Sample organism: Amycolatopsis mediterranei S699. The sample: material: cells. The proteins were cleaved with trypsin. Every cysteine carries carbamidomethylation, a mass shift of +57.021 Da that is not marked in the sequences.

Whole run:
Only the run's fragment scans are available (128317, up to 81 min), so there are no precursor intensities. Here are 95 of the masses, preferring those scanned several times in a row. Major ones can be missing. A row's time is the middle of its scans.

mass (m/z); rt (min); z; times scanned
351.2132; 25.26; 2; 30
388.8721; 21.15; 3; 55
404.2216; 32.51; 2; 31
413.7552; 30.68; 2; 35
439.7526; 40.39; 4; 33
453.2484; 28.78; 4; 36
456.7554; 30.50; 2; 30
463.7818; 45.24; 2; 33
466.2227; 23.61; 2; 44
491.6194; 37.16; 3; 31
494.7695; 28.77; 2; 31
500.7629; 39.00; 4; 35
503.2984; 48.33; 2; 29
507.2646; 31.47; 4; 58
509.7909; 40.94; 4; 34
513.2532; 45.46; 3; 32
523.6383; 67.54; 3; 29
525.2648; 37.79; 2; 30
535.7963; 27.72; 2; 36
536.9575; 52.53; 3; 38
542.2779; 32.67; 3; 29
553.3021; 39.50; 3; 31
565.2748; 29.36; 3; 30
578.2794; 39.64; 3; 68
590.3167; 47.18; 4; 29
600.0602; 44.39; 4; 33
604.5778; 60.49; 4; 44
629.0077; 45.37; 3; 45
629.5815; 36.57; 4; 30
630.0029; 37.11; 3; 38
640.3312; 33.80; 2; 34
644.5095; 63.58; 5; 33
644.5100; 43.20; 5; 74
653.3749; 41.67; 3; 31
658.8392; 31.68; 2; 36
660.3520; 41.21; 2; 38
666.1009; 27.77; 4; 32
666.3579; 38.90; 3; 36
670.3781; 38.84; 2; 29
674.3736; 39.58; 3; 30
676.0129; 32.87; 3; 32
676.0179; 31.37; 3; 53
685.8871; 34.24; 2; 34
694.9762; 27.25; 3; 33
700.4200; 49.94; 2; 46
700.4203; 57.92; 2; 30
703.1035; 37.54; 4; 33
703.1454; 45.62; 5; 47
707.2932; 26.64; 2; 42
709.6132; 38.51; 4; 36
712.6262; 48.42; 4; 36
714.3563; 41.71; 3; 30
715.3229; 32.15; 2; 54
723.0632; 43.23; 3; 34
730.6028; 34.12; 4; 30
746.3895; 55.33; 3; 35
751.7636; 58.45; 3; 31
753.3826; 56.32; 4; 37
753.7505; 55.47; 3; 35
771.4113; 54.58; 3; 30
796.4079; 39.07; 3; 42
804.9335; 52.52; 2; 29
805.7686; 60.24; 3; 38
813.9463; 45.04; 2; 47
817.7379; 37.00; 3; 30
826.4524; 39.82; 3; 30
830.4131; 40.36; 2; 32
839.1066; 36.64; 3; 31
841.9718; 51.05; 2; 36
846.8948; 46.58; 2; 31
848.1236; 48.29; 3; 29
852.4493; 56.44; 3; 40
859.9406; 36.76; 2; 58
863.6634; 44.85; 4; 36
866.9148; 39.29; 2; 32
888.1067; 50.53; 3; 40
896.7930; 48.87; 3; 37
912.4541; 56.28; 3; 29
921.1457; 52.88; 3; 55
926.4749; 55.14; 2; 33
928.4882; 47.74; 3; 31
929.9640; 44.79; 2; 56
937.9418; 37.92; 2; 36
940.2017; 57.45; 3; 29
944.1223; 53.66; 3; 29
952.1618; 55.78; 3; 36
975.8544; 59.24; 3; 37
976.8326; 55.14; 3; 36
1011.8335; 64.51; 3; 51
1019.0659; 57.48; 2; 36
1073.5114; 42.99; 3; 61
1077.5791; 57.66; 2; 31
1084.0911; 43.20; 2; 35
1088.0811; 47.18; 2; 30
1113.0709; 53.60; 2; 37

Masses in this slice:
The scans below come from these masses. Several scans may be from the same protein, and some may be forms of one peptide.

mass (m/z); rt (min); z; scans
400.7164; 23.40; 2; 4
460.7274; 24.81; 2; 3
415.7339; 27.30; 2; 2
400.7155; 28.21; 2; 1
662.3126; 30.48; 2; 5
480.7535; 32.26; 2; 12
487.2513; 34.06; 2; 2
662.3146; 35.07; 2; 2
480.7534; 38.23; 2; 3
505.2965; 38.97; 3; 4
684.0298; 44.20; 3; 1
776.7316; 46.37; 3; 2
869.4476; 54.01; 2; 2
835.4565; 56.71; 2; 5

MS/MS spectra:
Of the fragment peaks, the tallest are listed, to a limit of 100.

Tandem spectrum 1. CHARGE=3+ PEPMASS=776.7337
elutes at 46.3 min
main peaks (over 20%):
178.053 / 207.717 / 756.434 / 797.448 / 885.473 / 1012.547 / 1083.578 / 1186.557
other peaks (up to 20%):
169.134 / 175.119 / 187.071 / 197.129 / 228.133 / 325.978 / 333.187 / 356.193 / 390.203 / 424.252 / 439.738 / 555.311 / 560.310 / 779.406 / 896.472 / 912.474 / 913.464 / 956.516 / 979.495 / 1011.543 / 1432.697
Likeliest peptide: VQGTPAAATVFVDDAEPVQVSAR
How sure: good
Fragment assignments: internal-PV-CO (169.134); y1 (175.119); internal-DA (187.071); internal-PV (197.129); b2 (228.133); y3 (333.187); internal-PVQV (424.252); y5 (560.310); y7 (756.434); b9-H2O (779.406); y8 (885.473); b10 (896.472); y9 (956.516); y11 (1186.557); y13 (1432.697)
Another precursor seems to contribute: IGGQLAVDPSEVLPR (2+, m/z 775.93): b4 (356.193); y7 (797.448); y8 (912.474); y9 (1011.543)

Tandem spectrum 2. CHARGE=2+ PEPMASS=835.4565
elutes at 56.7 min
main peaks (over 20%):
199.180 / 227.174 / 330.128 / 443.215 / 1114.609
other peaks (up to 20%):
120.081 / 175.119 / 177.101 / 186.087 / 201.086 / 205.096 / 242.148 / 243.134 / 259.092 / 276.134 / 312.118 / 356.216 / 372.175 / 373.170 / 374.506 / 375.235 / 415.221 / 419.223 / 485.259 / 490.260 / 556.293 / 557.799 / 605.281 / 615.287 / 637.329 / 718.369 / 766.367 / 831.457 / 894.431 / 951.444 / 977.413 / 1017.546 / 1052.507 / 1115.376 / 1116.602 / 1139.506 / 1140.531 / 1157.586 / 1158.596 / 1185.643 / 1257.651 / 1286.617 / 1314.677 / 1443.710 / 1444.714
Likeliest peptide: IIEEAPSVLLDDVTR
How sure: firm
Fragment assignments: y1 (175.119); a2 (199.180); internal-EA (201.086); b2 (227.174); internal-IE (243.134); internal-EE (259.092); internal-EEA-H2O (312.118); internal-EEA (330.128); b3 (356.216); internal-IEE (372.175); y3 (375.235); internal-IEEA (443.215); b4 (485.259); y4 (490.260); b5 (556.293); y10^2+ (557.799); y5 (605.281); y6 (718.369); y7 (831.457); y9 (1017.546); y10 (1114.609); y11 (1185.643); y12 (1314.677); y13 (1443.710); y13 13C (1444.714)
Another precursor seems to contribute: GFAEAESDGIIQFSTGGAEFASGQK (3+, m/z 835.39): b2 (205.096); b3 (276.134); y4 (419.223); y6 (637.329); y7 (766.367); y9 (894.431); y10 (951.444); b10 (977.413)

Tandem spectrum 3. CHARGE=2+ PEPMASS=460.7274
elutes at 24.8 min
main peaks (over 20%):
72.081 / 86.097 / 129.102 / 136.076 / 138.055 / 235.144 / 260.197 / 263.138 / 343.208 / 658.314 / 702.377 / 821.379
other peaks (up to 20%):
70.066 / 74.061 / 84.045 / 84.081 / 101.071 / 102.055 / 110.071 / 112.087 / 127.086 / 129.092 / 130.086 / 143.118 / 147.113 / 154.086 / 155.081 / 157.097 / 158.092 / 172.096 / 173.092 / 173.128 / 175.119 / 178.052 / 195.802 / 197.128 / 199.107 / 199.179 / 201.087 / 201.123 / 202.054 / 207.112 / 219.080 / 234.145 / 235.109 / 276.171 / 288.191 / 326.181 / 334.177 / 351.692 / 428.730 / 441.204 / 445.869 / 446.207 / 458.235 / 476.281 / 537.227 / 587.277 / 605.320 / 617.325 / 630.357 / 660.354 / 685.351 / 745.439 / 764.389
Likeliest peptide: VYAEDPAR
How sure: firm
Fragment assignments: imm P (70.066); imm V (72.081); imm E-H2O (84.045); imm E (102.055); imm R-NH3 (112.087); imm Y (136.076); y1-NH3 (158.092); internal-AE-CO (173.092); y1 (175.119); internal-AE (201.087); internal-YA-CO (207.112); internal-YA (235.109); a2 (235.144); b2 (263.138); y3-NH3 (326.181); b3 (334.177); y3 (343.208); y4-NH3 (441.204); y4 (458.235); y5 (587.277); y6 (658.314); y7 (821.379)

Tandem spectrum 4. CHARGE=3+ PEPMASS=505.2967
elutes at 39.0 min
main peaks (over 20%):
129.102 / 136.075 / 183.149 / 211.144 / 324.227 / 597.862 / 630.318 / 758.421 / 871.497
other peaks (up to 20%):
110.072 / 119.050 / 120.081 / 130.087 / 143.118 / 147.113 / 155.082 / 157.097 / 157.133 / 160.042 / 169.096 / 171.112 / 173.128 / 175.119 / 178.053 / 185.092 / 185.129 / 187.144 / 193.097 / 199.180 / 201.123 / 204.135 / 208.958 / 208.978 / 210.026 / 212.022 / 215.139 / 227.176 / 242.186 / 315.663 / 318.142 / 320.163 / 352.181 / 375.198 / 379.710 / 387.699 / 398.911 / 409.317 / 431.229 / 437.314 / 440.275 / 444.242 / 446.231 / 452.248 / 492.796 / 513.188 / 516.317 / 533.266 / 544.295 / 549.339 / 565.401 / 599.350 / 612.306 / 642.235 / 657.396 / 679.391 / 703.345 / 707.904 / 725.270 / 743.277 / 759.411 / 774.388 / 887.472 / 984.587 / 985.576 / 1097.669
Likeliest peptide: VGYPLLLKPSAGGGGK
How sure: firm
Fragment assignments: a2 (129.102); y1-NH3 (130.087); imm Y (136.075); y1 (147.113); b2 (157.097); internal-PL-CO (183.149); internal-PS (185.092); internal-LL-CO (199.180); y2 (204.135); internal-PL (211.144); internal-LL (227.176); internal-LK (242.186); y8^2+ (315.663); internal-GYP (318.142); b3 (320.163); internal-PLL (324.227); y5 (375.198); y9^2+ (379.710); y13^3+ (398.911); internal-GYPL (431.229); internal-PLLL (437.314); y6 (446.231); y11^2+ (492.796); y7 (533.266); y12^2+ (549.339); internal-PLLLK (565.401); y13^2+ (597.862); y8-H2O (612.306); y8 (630.318); y14^2+ (679.391); y15^2+ (707.904); y9 (758.421); y10 (871.497); y11 (984.587); y12 (1097.669)

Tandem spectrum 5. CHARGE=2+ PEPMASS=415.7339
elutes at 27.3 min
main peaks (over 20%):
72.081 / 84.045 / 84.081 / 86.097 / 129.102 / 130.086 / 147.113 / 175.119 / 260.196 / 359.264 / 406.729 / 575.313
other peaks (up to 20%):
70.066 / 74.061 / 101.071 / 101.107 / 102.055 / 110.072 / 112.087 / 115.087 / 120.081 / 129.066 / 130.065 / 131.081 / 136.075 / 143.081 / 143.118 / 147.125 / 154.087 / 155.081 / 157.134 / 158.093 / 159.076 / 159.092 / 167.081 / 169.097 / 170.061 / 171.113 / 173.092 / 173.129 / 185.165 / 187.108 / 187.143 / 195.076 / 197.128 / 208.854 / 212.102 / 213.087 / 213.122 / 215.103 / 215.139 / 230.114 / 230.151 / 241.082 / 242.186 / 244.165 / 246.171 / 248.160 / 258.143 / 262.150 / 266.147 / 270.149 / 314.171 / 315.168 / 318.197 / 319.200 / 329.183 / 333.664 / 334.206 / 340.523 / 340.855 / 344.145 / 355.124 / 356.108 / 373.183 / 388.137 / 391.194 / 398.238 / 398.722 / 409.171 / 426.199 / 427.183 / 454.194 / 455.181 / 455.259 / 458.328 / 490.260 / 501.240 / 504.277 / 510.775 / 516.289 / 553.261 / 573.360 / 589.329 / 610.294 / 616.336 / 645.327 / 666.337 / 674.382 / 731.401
Likeliest peptide: QEDVVLK
How sure: firm
Fragment assignments: imm V (72.081); imm E-H2O (84.045); imm K-NH3 (84.081); imm L/I (86.097); a1 (101.071); imm K (101.107); imm E (102.055); y1-H2O (129.102); y1-NH3 (130.086); y1 (147.113); internal-DV-CO (187.108); internal-DV (215.103); a2 (230.114); b2-NH3 (241.082); y2-H2O (242.186); y2 (260.196); internal-DVV (314.171); internal-EDV (344.145); b3-H2O (355.124); b3-NH3 (356.108); y3 (359.264); precursor-H2O^2+ (406.729); b4-H2O (454.194); b4-NH3 (455.181); y4 (458.328); b5-H2O (553.261); y5 (573.360); b6-H2O (666.337)
Another precursor seems to contribute: TGVALTDR (2+, m/z 416.73): b2 (159.076); y1 (175.119); b3 (258.143); b4 (329.183); y3 (391.194); y4 (504.277); y5 (575.313); y6 (674.382); y7 (731.401)

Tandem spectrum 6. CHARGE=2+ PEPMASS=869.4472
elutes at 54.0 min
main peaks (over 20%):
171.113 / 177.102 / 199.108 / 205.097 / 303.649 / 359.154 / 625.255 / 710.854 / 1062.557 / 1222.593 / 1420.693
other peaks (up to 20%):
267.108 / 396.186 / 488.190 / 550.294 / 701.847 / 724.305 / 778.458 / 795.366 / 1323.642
Likeliest peptide: GFIPTGGTVLAVHEPAGD
How sure: good
Fragment assignments: internal-AV (171.113); a2 (177.102); internal-PT (199.108); b2 (205.097); internal-HE (267.108); y4 (359.154); y5 (488.190); y6 (625.255); y15-H2O^2+ (701.847); y15^2+ (710.854); y8 (795.366); y13 (1222.593); y14 (1323.642); y15 (1420.693)

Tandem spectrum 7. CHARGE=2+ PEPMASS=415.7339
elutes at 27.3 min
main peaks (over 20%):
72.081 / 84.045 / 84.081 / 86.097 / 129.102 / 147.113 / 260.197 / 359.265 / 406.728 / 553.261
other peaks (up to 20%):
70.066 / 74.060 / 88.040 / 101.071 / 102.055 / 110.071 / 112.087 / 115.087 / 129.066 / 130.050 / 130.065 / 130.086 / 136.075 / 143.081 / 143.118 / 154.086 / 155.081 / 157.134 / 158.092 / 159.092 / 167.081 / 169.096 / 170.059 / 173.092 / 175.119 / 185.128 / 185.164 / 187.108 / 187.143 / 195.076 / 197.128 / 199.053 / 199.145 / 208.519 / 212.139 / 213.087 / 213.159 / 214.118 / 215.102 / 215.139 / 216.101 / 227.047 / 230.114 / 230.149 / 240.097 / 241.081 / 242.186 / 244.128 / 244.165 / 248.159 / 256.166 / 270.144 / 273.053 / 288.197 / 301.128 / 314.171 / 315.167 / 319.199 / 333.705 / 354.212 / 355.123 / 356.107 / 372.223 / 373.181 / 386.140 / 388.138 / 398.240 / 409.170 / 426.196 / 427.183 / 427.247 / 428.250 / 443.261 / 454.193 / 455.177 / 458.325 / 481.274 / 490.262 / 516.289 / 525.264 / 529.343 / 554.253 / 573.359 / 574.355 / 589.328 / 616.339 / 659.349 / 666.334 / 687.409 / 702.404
Same precursor as scan 5 and at about the same time. Shared peaks include that scan's y1, y2, y3 and y5.
Likeliest peptide: QEDVVLK
How sure: firm
Fragment assignments: imm V (72.081); imm E-H2O (84.045); imm K-NH3 (84.081); imm L/I (86.097); imm D (88.040); a1 (101.071); imm E (102.055); y1-H2O (129.102); y1-NH3 (130.086); y1 (147.113); internal-VL-CO (185.164); internal-DV-CO (187.108); internal-VV (199.145); internal-VL (213.159); internal-DV (215.102); a2 (230.114); b2-H2O (240.097); b2-NH3 (241.081); y2-H2O (242.186); y2 (260.197); internal-DVV (314.171); b3-H2O (355.123); b3-NH3 (356.107); y3 (359.265); precursor-H2O^2+ (406.728); b4-H2O (454.193); b4-NH3 (455.177); b5-H2O (553.261); y5 (573.359); y6 (702.404)

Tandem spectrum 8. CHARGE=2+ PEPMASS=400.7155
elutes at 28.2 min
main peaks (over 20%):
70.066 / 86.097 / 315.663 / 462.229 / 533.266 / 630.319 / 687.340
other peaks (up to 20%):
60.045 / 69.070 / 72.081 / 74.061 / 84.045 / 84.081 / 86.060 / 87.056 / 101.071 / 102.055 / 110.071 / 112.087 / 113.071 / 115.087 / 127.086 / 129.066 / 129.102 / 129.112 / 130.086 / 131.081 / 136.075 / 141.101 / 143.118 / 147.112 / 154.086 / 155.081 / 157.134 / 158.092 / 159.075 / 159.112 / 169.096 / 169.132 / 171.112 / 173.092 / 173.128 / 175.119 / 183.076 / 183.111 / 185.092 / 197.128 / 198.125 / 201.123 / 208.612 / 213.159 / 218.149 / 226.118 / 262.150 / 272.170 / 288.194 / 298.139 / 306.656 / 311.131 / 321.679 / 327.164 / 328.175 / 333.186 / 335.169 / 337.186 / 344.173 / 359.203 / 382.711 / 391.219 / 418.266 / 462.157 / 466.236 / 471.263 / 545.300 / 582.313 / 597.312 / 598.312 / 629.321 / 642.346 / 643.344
Likeliest peptide: IGPAEASR
How sure: firm
Fragment assignments: imm S (60.045); imm P (70.066); imm E-H2O (84.045); imm L/I (86.097); imm E (102.055); imm R-NH3 (112.087); internal-GP-CO (127.086); imm R (129.112); internal-AS-CO (131.081); internal-PA-CO (141.101); a2 (143.118); internal-GP (155.081); y1-NH3 (158.092); internal-AS (159.075); internal-PA (169.096); b2 (171.112); y1 (175.119); internal-GPA (226.118); y2 (262.150); internal-PAE (298.139); y6-H2O^2+ (306.656); y6^2+ (315.663); y3 (333.186); y7-H2O^2+ (335.169); y7^2+ (344.173); y4 (462.229); y5 (533.266); y6 (630.319); y7 (687.340)

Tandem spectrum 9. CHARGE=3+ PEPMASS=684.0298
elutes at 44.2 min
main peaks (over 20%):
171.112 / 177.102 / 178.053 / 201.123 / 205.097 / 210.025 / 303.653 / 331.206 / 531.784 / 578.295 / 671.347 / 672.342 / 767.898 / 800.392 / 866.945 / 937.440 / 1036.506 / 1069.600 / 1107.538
Against scan 6, the neutral mass is about 312.19 Da heavier. Shared peaks include scan 6's b2. Shifted by that mass, divided by the ion's charge: that scan's y4 to 671.347 (y7 here), y5 to 800.392 (y8 here), y6 to 937.440 (y9 here), y8 to 1107.538 (y11 here), y15^2+ to 866.945 (y18^2+ here).
Likeliest peptide: GFIPTGGTVLAVHEPAGDGVR
How sure: good
Fragment assignments: internal-AV (171.112); a2 (177.102); internal-TV (201.123); b2 (205.097); y3 (331.206); y7 (671.347); y16^2+ (767.898); y8 (800.392); y18^2+ (866.945); y9 (937.440); y10 (1036.506); y11 (1107.538)

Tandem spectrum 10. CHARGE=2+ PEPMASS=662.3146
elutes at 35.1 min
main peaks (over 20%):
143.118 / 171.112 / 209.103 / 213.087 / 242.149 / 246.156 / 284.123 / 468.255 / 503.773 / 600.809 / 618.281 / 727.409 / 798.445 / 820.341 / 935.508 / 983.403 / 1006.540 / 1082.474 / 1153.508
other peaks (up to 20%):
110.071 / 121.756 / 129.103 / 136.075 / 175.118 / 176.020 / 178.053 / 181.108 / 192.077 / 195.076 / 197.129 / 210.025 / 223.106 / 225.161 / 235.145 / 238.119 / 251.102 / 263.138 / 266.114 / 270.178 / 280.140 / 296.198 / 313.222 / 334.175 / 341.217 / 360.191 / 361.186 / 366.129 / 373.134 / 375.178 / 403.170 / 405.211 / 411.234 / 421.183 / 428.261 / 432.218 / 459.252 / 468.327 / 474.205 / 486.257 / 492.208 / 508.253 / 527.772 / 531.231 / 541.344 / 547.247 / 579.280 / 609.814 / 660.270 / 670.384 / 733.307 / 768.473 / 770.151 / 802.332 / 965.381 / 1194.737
Likeliest peptide: AVAVYSDADADAR
How sure: firm
Fragment assignments: imm Y (136.075); a2 (143.118); b2 (171.112); y1 (175.118); internal-YS-CO (223.106); internal-VY-CO (235.145); b3 (242.149); y2 (246.156); internal-YS (251.102); internal-VY (263.138); a4 (313.222); internal-AVY (334.175); b4 (341.217); y3 (361.186); internal-YSD (366.129); internal-DADA (373.134); y4 (432.218); y9^2+ (492.208); y5 (547.247); y6 (618.281); y7 (733.307); y8-H2O (802.332); y8 (820.341); y9 (983.403); y10 (1082.474); y11 (1153.508)

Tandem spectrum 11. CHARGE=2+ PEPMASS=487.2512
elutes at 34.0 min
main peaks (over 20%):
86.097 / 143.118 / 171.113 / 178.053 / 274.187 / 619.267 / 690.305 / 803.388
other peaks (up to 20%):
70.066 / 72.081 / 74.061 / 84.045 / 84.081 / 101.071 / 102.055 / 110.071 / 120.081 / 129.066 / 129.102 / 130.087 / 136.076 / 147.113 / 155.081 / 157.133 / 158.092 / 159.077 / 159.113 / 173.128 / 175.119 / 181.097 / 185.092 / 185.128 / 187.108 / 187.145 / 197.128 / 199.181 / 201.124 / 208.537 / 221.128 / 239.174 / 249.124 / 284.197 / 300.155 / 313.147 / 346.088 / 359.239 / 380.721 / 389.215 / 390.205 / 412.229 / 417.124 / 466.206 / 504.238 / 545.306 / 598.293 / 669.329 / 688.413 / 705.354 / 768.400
Likeliest peptide: GLLADDDVR
How sure: firm
Fragment assignments: imm V (72.081); imm L/I (86.097); a2 (143.118); internal-LA-CO (157.133); y1-NH3 (158.092); b2 (171.113); y1 (175.119); internal-LA (185.128); y2 (274.187); b3 (284.197); internal-LAD (300.155); internal-DDD (346.088); y3 (389.215); internal-ADDD (417.124); y4 (504.238); y5 (619.267); y6 (690.305); y7 (803.388)
Another precursor seems to contribute: TFTTQLVAGEHAGK (3+, m/z 487.26): y1 (147.113); b2 (249.124); y4 (412.229); y6 (598.293); y7 (669.329); y8 (768.400)

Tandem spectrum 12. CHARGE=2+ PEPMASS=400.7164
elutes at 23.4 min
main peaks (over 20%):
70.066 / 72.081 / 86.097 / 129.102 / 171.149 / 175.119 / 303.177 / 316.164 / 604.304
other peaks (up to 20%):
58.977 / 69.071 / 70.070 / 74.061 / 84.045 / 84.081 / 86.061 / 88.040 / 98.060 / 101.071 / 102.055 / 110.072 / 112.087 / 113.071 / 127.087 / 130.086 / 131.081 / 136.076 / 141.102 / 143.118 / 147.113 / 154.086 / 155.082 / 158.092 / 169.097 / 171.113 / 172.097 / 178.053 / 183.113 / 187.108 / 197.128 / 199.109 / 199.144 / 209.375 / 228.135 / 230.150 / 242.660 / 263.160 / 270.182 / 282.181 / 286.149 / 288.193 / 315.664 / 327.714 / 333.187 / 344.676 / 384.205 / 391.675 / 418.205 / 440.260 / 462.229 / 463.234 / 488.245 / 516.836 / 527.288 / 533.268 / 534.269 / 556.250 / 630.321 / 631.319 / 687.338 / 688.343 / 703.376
The same precursor as scan 8, but 5 min earlier. The peaks in common include that scan's b2, y1, y3, y4, y5, y6, y6^2+ and y7.
Likeliest peptide: IGPAEASR
How sure: firm
Fragment assignments: imm P (70.066); imm E-H2O (84.045); imm L/I (86.097); imm E (102.055); imm R-NH3 (112.087); a2 (143.118); y1-NH3 (158.092); b2 (171.113); y1 (175.119); y6^2+ (315.664); y3-NH3 (316.164); y3 (333.187); y4 (462.229); y5 (533.268); y6 (630.321); y7 (687.338)

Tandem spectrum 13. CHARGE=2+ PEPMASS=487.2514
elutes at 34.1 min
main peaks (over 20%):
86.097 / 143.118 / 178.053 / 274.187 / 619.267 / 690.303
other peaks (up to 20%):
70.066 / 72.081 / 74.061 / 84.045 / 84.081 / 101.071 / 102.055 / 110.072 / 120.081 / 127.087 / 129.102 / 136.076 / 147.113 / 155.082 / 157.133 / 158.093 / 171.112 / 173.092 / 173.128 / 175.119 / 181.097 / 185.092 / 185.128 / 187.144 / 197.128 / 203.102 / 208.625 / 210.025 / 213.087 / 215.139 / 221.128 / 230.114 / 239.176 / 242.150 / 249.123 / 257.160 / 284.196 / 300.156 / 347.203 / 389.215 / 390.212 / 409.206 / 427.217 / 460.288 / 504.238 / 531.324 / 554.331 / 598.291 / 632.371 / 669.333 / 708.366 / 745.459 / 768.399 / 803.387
Same precursor as scan 11 and at about the same time. The peaks in common include scan 11's b3, y1, y2, y3, y4, y5, y6 and y7.
Likeliest peptide: GLLADDDVR
How sure: firm
Fragment assignments: imm V (72.081); imm L/I (86.097); a2 (143.118); internal-LA-CO (157.133); y1-NH3 (158.093); b2 (171.112); y1 (175.119); internal-LA (185.128); y2-NH3 (257.160); y2 (274.187); b3 (284.196); internal-LAD (300.156); y3 (389.215); y4 (504.238); y5 (619.267); y6 (690.303); y7 (803.387)

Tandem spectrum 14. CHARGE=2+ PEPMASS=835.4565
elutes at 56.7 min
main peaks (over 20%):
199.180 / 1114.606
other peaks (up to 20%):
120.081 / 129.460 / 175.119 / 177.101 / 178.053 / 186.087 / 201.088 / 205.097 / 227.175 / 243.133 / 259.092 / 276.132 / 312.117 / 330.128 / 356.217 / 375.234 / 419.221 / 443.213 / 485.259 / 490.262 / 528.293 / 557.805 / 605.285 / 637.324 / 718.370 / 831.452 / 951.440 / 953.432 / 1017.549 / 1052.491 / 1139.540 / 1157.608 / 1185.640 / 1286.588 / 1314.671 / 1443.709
The same precursor as scan 2 and at about the same time. Recurring here: that scan's y6, y7, y9, y10, y10^2+, y11, y12 and y13.
Likeliest peptide: IIEEAPSVLLDDVTR
How sure: firm
Fragment assignments: y1 (175.119); a2 (199.180); internal-EA (201.088); b2 (227.175); internal-IE (243.133); internal-EE (259.092); internal-EEA-H2O (312.117); internal-EEA (330.128); b3 (356.217); y3 (375.234); internal-IEEA (443.213); b4 (485.259); y4 (490.262); y10^2+ (557.805); y5 (605.285); y6 (718.370); y7 (831.452); y9 (1017.549); y10 (1114.606); y11 (1185.640); y12 (1314.671); y13 (1443.709)
Another precursor seems to contribute: GFAEAESDGIIQFSTGGAEFASGQK (3+, m/z 835.39): b2 (205.097); b3 (276.132); y4 (419.221); y6 (637.324); y11 (1052.491); y13 (1286.588)

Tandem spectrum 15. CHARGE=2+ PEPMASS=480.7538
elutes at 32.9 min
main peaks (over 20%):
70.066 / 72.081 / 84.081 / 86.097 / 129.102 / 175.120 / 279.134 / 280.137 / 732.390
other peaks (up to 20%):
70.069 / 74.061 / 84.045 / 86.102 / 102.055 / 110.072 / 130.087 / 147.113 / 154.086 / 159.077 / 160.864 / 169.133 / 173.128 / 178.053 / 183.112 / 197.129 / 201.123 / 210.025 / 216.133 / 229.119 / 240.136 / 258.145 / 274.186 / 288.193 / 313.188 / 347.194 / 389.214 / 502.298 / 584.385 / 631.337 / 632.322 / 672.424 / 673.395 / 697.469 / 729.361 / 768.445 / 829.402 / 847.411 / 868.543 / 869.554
Likeliest peptide: LDTELVDR
How sure: firm
Fragment assignments: imm V (72.081); imm T (74.061); imm E-H2O (84.045); imm L/I (86.097); imm E (102.055); y1 (175.120); a2 (201.123); b2 (229.119); y3 (389.214); y4 (502.298); y5 (631.337); y6 (732.390); y7-H2O (829.402); y7 (847.411)

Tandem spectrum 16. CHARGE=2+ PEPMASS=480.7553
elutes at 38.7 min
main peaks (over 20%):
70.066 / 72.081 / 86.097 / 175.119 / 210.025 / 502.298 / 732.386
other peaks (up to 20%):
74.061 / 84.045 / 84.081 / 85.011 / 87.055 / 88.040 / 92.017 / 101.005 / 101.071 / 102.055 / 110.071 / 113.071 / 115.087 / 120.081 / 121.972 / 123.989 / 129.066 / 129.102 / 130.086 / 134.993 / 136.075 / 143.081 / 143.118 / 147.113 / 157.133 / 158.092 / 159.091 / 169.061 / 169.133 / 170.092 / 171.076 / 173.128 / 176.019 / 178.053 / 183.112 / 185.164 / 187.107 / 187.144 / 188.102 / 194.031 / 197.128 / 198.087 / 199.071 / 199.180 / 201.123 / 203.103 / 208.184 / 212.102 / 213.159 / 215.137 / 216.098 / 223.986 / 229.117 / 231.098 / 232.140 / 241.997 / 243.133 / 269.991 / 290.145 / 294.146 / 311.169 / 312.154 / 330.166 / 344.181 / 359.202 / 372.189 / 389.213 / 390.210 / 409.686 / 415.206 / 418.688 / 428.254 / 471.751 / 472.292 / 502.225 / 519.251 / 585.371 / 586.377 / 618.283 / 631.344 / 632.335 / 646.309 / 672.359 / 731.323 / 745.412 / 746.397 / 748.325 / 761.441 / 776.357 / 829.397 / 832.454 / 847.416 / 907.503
The same precursor as scan 15, but 6 min later. Recurring here: that scan's b2, y1, y3, y4, y5, y6 and y7.
Likeliest peptide: LDTELVDR
How sure: firm
Fragment assignments: imm V (72.081); imm T (74.061); imm E-H2O (84.045); imm L/I (86.097); imm D (88.040); imm E (102.055); y1-NH3 (158.092); y1 (175.119); a2 (201.123); b2 (229.117); y2 (290.145); b3-H2O (312.154); b3 (330.166); internal-TEL (344.181); y3-NH3 (372.189); y3 (389.213); y7-H2O^2+ (415.206); precursor-H2O^2+ (471.751); y4 (502.298); y5 (631.344); y6 (732.386); y7-H2O (829.397); y7 (847.416)

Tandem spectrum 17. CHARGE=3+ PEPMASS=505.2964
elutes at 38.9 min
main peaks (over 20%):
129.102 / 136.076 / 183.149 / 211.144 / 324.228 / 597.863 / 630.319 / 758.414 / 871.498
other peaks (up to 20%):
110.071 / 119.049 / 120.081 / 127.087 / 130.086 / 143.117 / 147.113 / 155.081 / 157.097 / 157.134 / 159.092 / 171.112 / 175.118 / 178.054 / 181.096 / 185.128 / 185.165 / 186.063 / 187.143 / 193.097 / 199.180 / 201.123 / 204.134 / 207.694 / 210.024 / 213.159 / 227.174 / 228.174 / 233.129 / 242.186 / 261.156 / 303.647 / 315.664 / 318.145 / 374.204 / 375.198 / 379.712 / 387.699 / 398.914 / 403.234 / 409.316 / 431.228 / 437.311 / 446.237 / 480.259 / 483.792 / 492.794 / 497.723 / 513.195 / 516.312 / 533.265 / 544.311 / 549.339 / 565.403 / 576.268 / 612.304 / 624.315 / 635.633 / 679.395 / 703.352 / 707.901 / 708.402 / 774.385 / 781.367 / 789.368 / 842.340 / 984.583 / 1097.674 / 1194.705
Same precursor as scan 4 and at about the same time. The peaks in common include that scan's y11, y11^2+, y12, y12^2+, y13^2+, y13^3+, y14^2+ and y15^2+.
Likeliest peptide: VGYPLLLKPSAGGGGK
How sure: firm
Fragment assignments: a2 (129.102); y1-NH3 (130.086); imm Y (136.076); y1 (147.113); b2 (157.097); internal-PL-CO (183.149); internal-LL-CO (199.180); y2 (204.134); internal-PL (211.144); internal-LL (227.174); internal-LK (242.186); y3 (261.156); y8^2+ (315.664); internal-GYP (318.145); internal-PLL (324.228); internal-YPL (374.204); y5 (375.198); y9^2+ (379.712); y13^3+ (398.914); internal-GYPL (431.228); internal-PLLL (437.311); y6 (446.237); y11-H2O^2+ (483.792); y11^2+ (492.794); y7 (533.265); y12^2+ (549.339); internal-PLLLK (565.403); y13^2+ (597.863); y8-H2O (612.304); y8 (630.319); y14^2+ (679.395); y15^2+ (707.901); y15^2+ 13C (708.402); y9 (758.414); y10 (871.498); y11 (984.583); y12 (1097.674); y13 (1194.705)

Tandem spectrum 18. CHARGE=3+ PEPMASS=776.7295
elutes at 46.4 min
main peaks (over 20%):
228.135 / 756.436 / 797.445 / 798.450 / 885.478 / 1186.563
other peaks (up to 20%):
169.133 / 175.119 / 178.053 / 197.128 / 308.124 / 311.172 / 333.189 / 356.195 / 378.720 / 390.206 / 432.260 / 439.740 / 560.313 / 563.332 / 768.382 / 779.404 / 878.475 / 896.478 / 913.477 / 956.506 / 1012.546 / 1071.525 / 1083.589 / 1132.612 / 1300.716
Same precursor as scan 1 and at about the same time. The peaks in common include scan 1's b10, y1, y3, y5, y7, y8, y9 and y11.
Likeliest peptide: VQGTPAAATVFVDDAEPVQVSAR
How sure: firm
Fragment assignments: internal-PV-CO (169.133); y1 (175.119); internal-PV (197.128); b2 (228.135); internal-PAAA (311.172); y3 (333.189); y7^2+ (378.720); y4 (432.260); y5 (560.313); y7 (756.436); b9-H2O (779.404); b10-H2O (878.475); y8 (885.478); b10 (896.478); y9 (956.506); y10 (1071.525); y11 (1186.563)

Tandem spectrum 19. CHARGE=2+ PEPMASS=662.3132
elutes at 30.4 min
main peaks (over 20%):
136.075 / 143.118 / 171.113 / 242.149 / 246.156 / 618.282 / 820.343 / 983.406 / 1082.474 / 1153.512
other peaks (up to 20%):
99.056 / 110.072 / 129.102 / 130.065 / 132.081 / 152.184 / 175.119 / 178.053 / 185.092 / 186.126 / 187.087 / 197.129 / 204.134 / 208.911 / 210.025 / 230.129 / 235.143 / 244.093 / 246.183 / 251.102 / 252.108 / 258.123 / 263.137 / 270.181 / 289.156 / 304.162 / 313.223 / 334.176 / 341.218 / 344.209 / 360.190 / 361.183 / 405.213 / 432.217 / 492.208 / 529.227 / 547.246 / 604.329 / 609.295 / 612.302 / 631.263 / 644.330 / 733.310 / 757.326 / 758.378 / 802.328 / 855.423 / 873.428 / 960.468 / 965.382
The same precursor as scan 10, but 5 min earlier. Recurring here: that scan's y5, y6, y7, y8, y9, y9^2+, y10 and y11.
Likeliest peptide: AVAVYSDADADAR
How sure: firm
Fragment assignments: imm Y (136.075); a2 (143.118); b2 (171.113); y1 (175.119); internal-VY-CO (235.143); b3 (242.149); y2 (246.156); internal-YS (251.102); internal-VY (263.137); internal-VAV (270.181); a4 (313.223); internal-AVY (334.176); b4 (341.218); y3 (361.183); y4 (432.217); y9^2+ (492.208); y5 (547.246); y6 (618.282); y7 (733.310); y8-H2O (802.328); y8 (820.343); y9 (983.406); y10 (1082.474); y11 (1153.512)

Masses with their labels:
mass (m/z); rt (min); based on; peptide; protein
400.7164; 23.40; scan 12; IGPAEASR; Biotin-dependent 3-methylcrotonyl-coenzyme A carboxylase alpha1 subunit (A0A9R0P5G7)
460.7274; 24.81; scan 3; VYAEDPAR; Biotin-dependent 3-methylcrotonyl-coenzyme A carboxylase alpha1 subunit (A0A9R0P5G7)
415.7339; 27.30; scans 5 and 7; QEDVVLK; Biotin-dependent 3-methylcrotonyl-coenzyme A carboxylase alpha1 subunit (A0A9R0P5G7)
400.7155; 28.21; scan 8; IGPAEASR; Biotin-dependent 3-methylcrotonyl-coenzyme A carboxylase alpha1 subunit (A0A9R0P5G7)
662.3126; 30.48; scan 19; AVAVYSDADADAR; Biotin-dependent 3-methylcrotonyl-coenzyme A carboxylase alpha1 subunit (A0A9R0P5G7)
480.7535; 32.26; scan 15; LDTELVDR; Biotin-dependent 3-methylcrotonyl-coenzyme A carboxylase alpha1 subunit (A0A9R0P5G7)
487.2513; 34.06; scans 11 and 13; GLLADDDVR; Biotin-dependent 3-methylcrotonyl-coenzyme A carboxylase alpha1 subunit (A0A9R0P5G7)
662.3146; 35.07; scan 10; AVAVYSDADADAR; Biotin-dependent 3-methylcrotonyl-coenzyme A carboxylase alpha1 subunit (A0A9R0P5G7)
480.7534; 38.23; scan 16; LDTELVDR; Biotin-dependent 3-methylcrotonyl-coenzyme A carboxylase alpha1 subunit (A0A9R0P5G7)
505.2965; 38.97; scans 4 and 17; VGYPLLLKPSAGGGGK; Biotin-dependent 3-methylcrotonyl-coenzyme A carboxylase alpha1 subunit (A0A9R0P5G7)
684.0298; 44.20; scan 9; GFIPTGGTVLAVHEPAGDGVR; Biotin-dependent 3-methylcrotonyl-coenzyme A carboxylase alpha1 subunit (A0A9R0P5G7)
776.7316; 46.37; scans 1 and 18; VQGTPAAATVFVDDAEPVQVSAR; Biotin-dependent 3-methylcrotonyl-coenzyme A carboxylase alpha1 subunit (A0A9R0P5G7)
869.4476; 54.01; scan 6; GFIPTGGTVLAVHEPAGD; Biotin-dependent 3-methylcrotonyl-coenzyme A carboxylase alpha1 subunit (A0A9R0P5G7)
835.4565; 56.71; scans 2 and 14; IIEEAPSVLLDDVTR; Biotin-dependent 3-methylcrotonyl-coenzyme A carboxylase alpha1 subunit (A0A9R0P5G7)

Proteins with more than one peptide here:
- Scans 1, 2, 3, 4, 5, 6, 7, 8, 9, 10, 11, 12, 13, 14, 15, 16, 17, 18 and 19: 11 peptides of Biotin-dependent 3-methylcrotonyl-coenzyme A carboxylase alpha1 subunit (RAM_40715, A0A9R0P5G7). These scans cover residues 28-40, 51-58, 151-166, 238-252, 327-333, 341-369, 426-434, 438-445 and 510-532 of its 661 residues.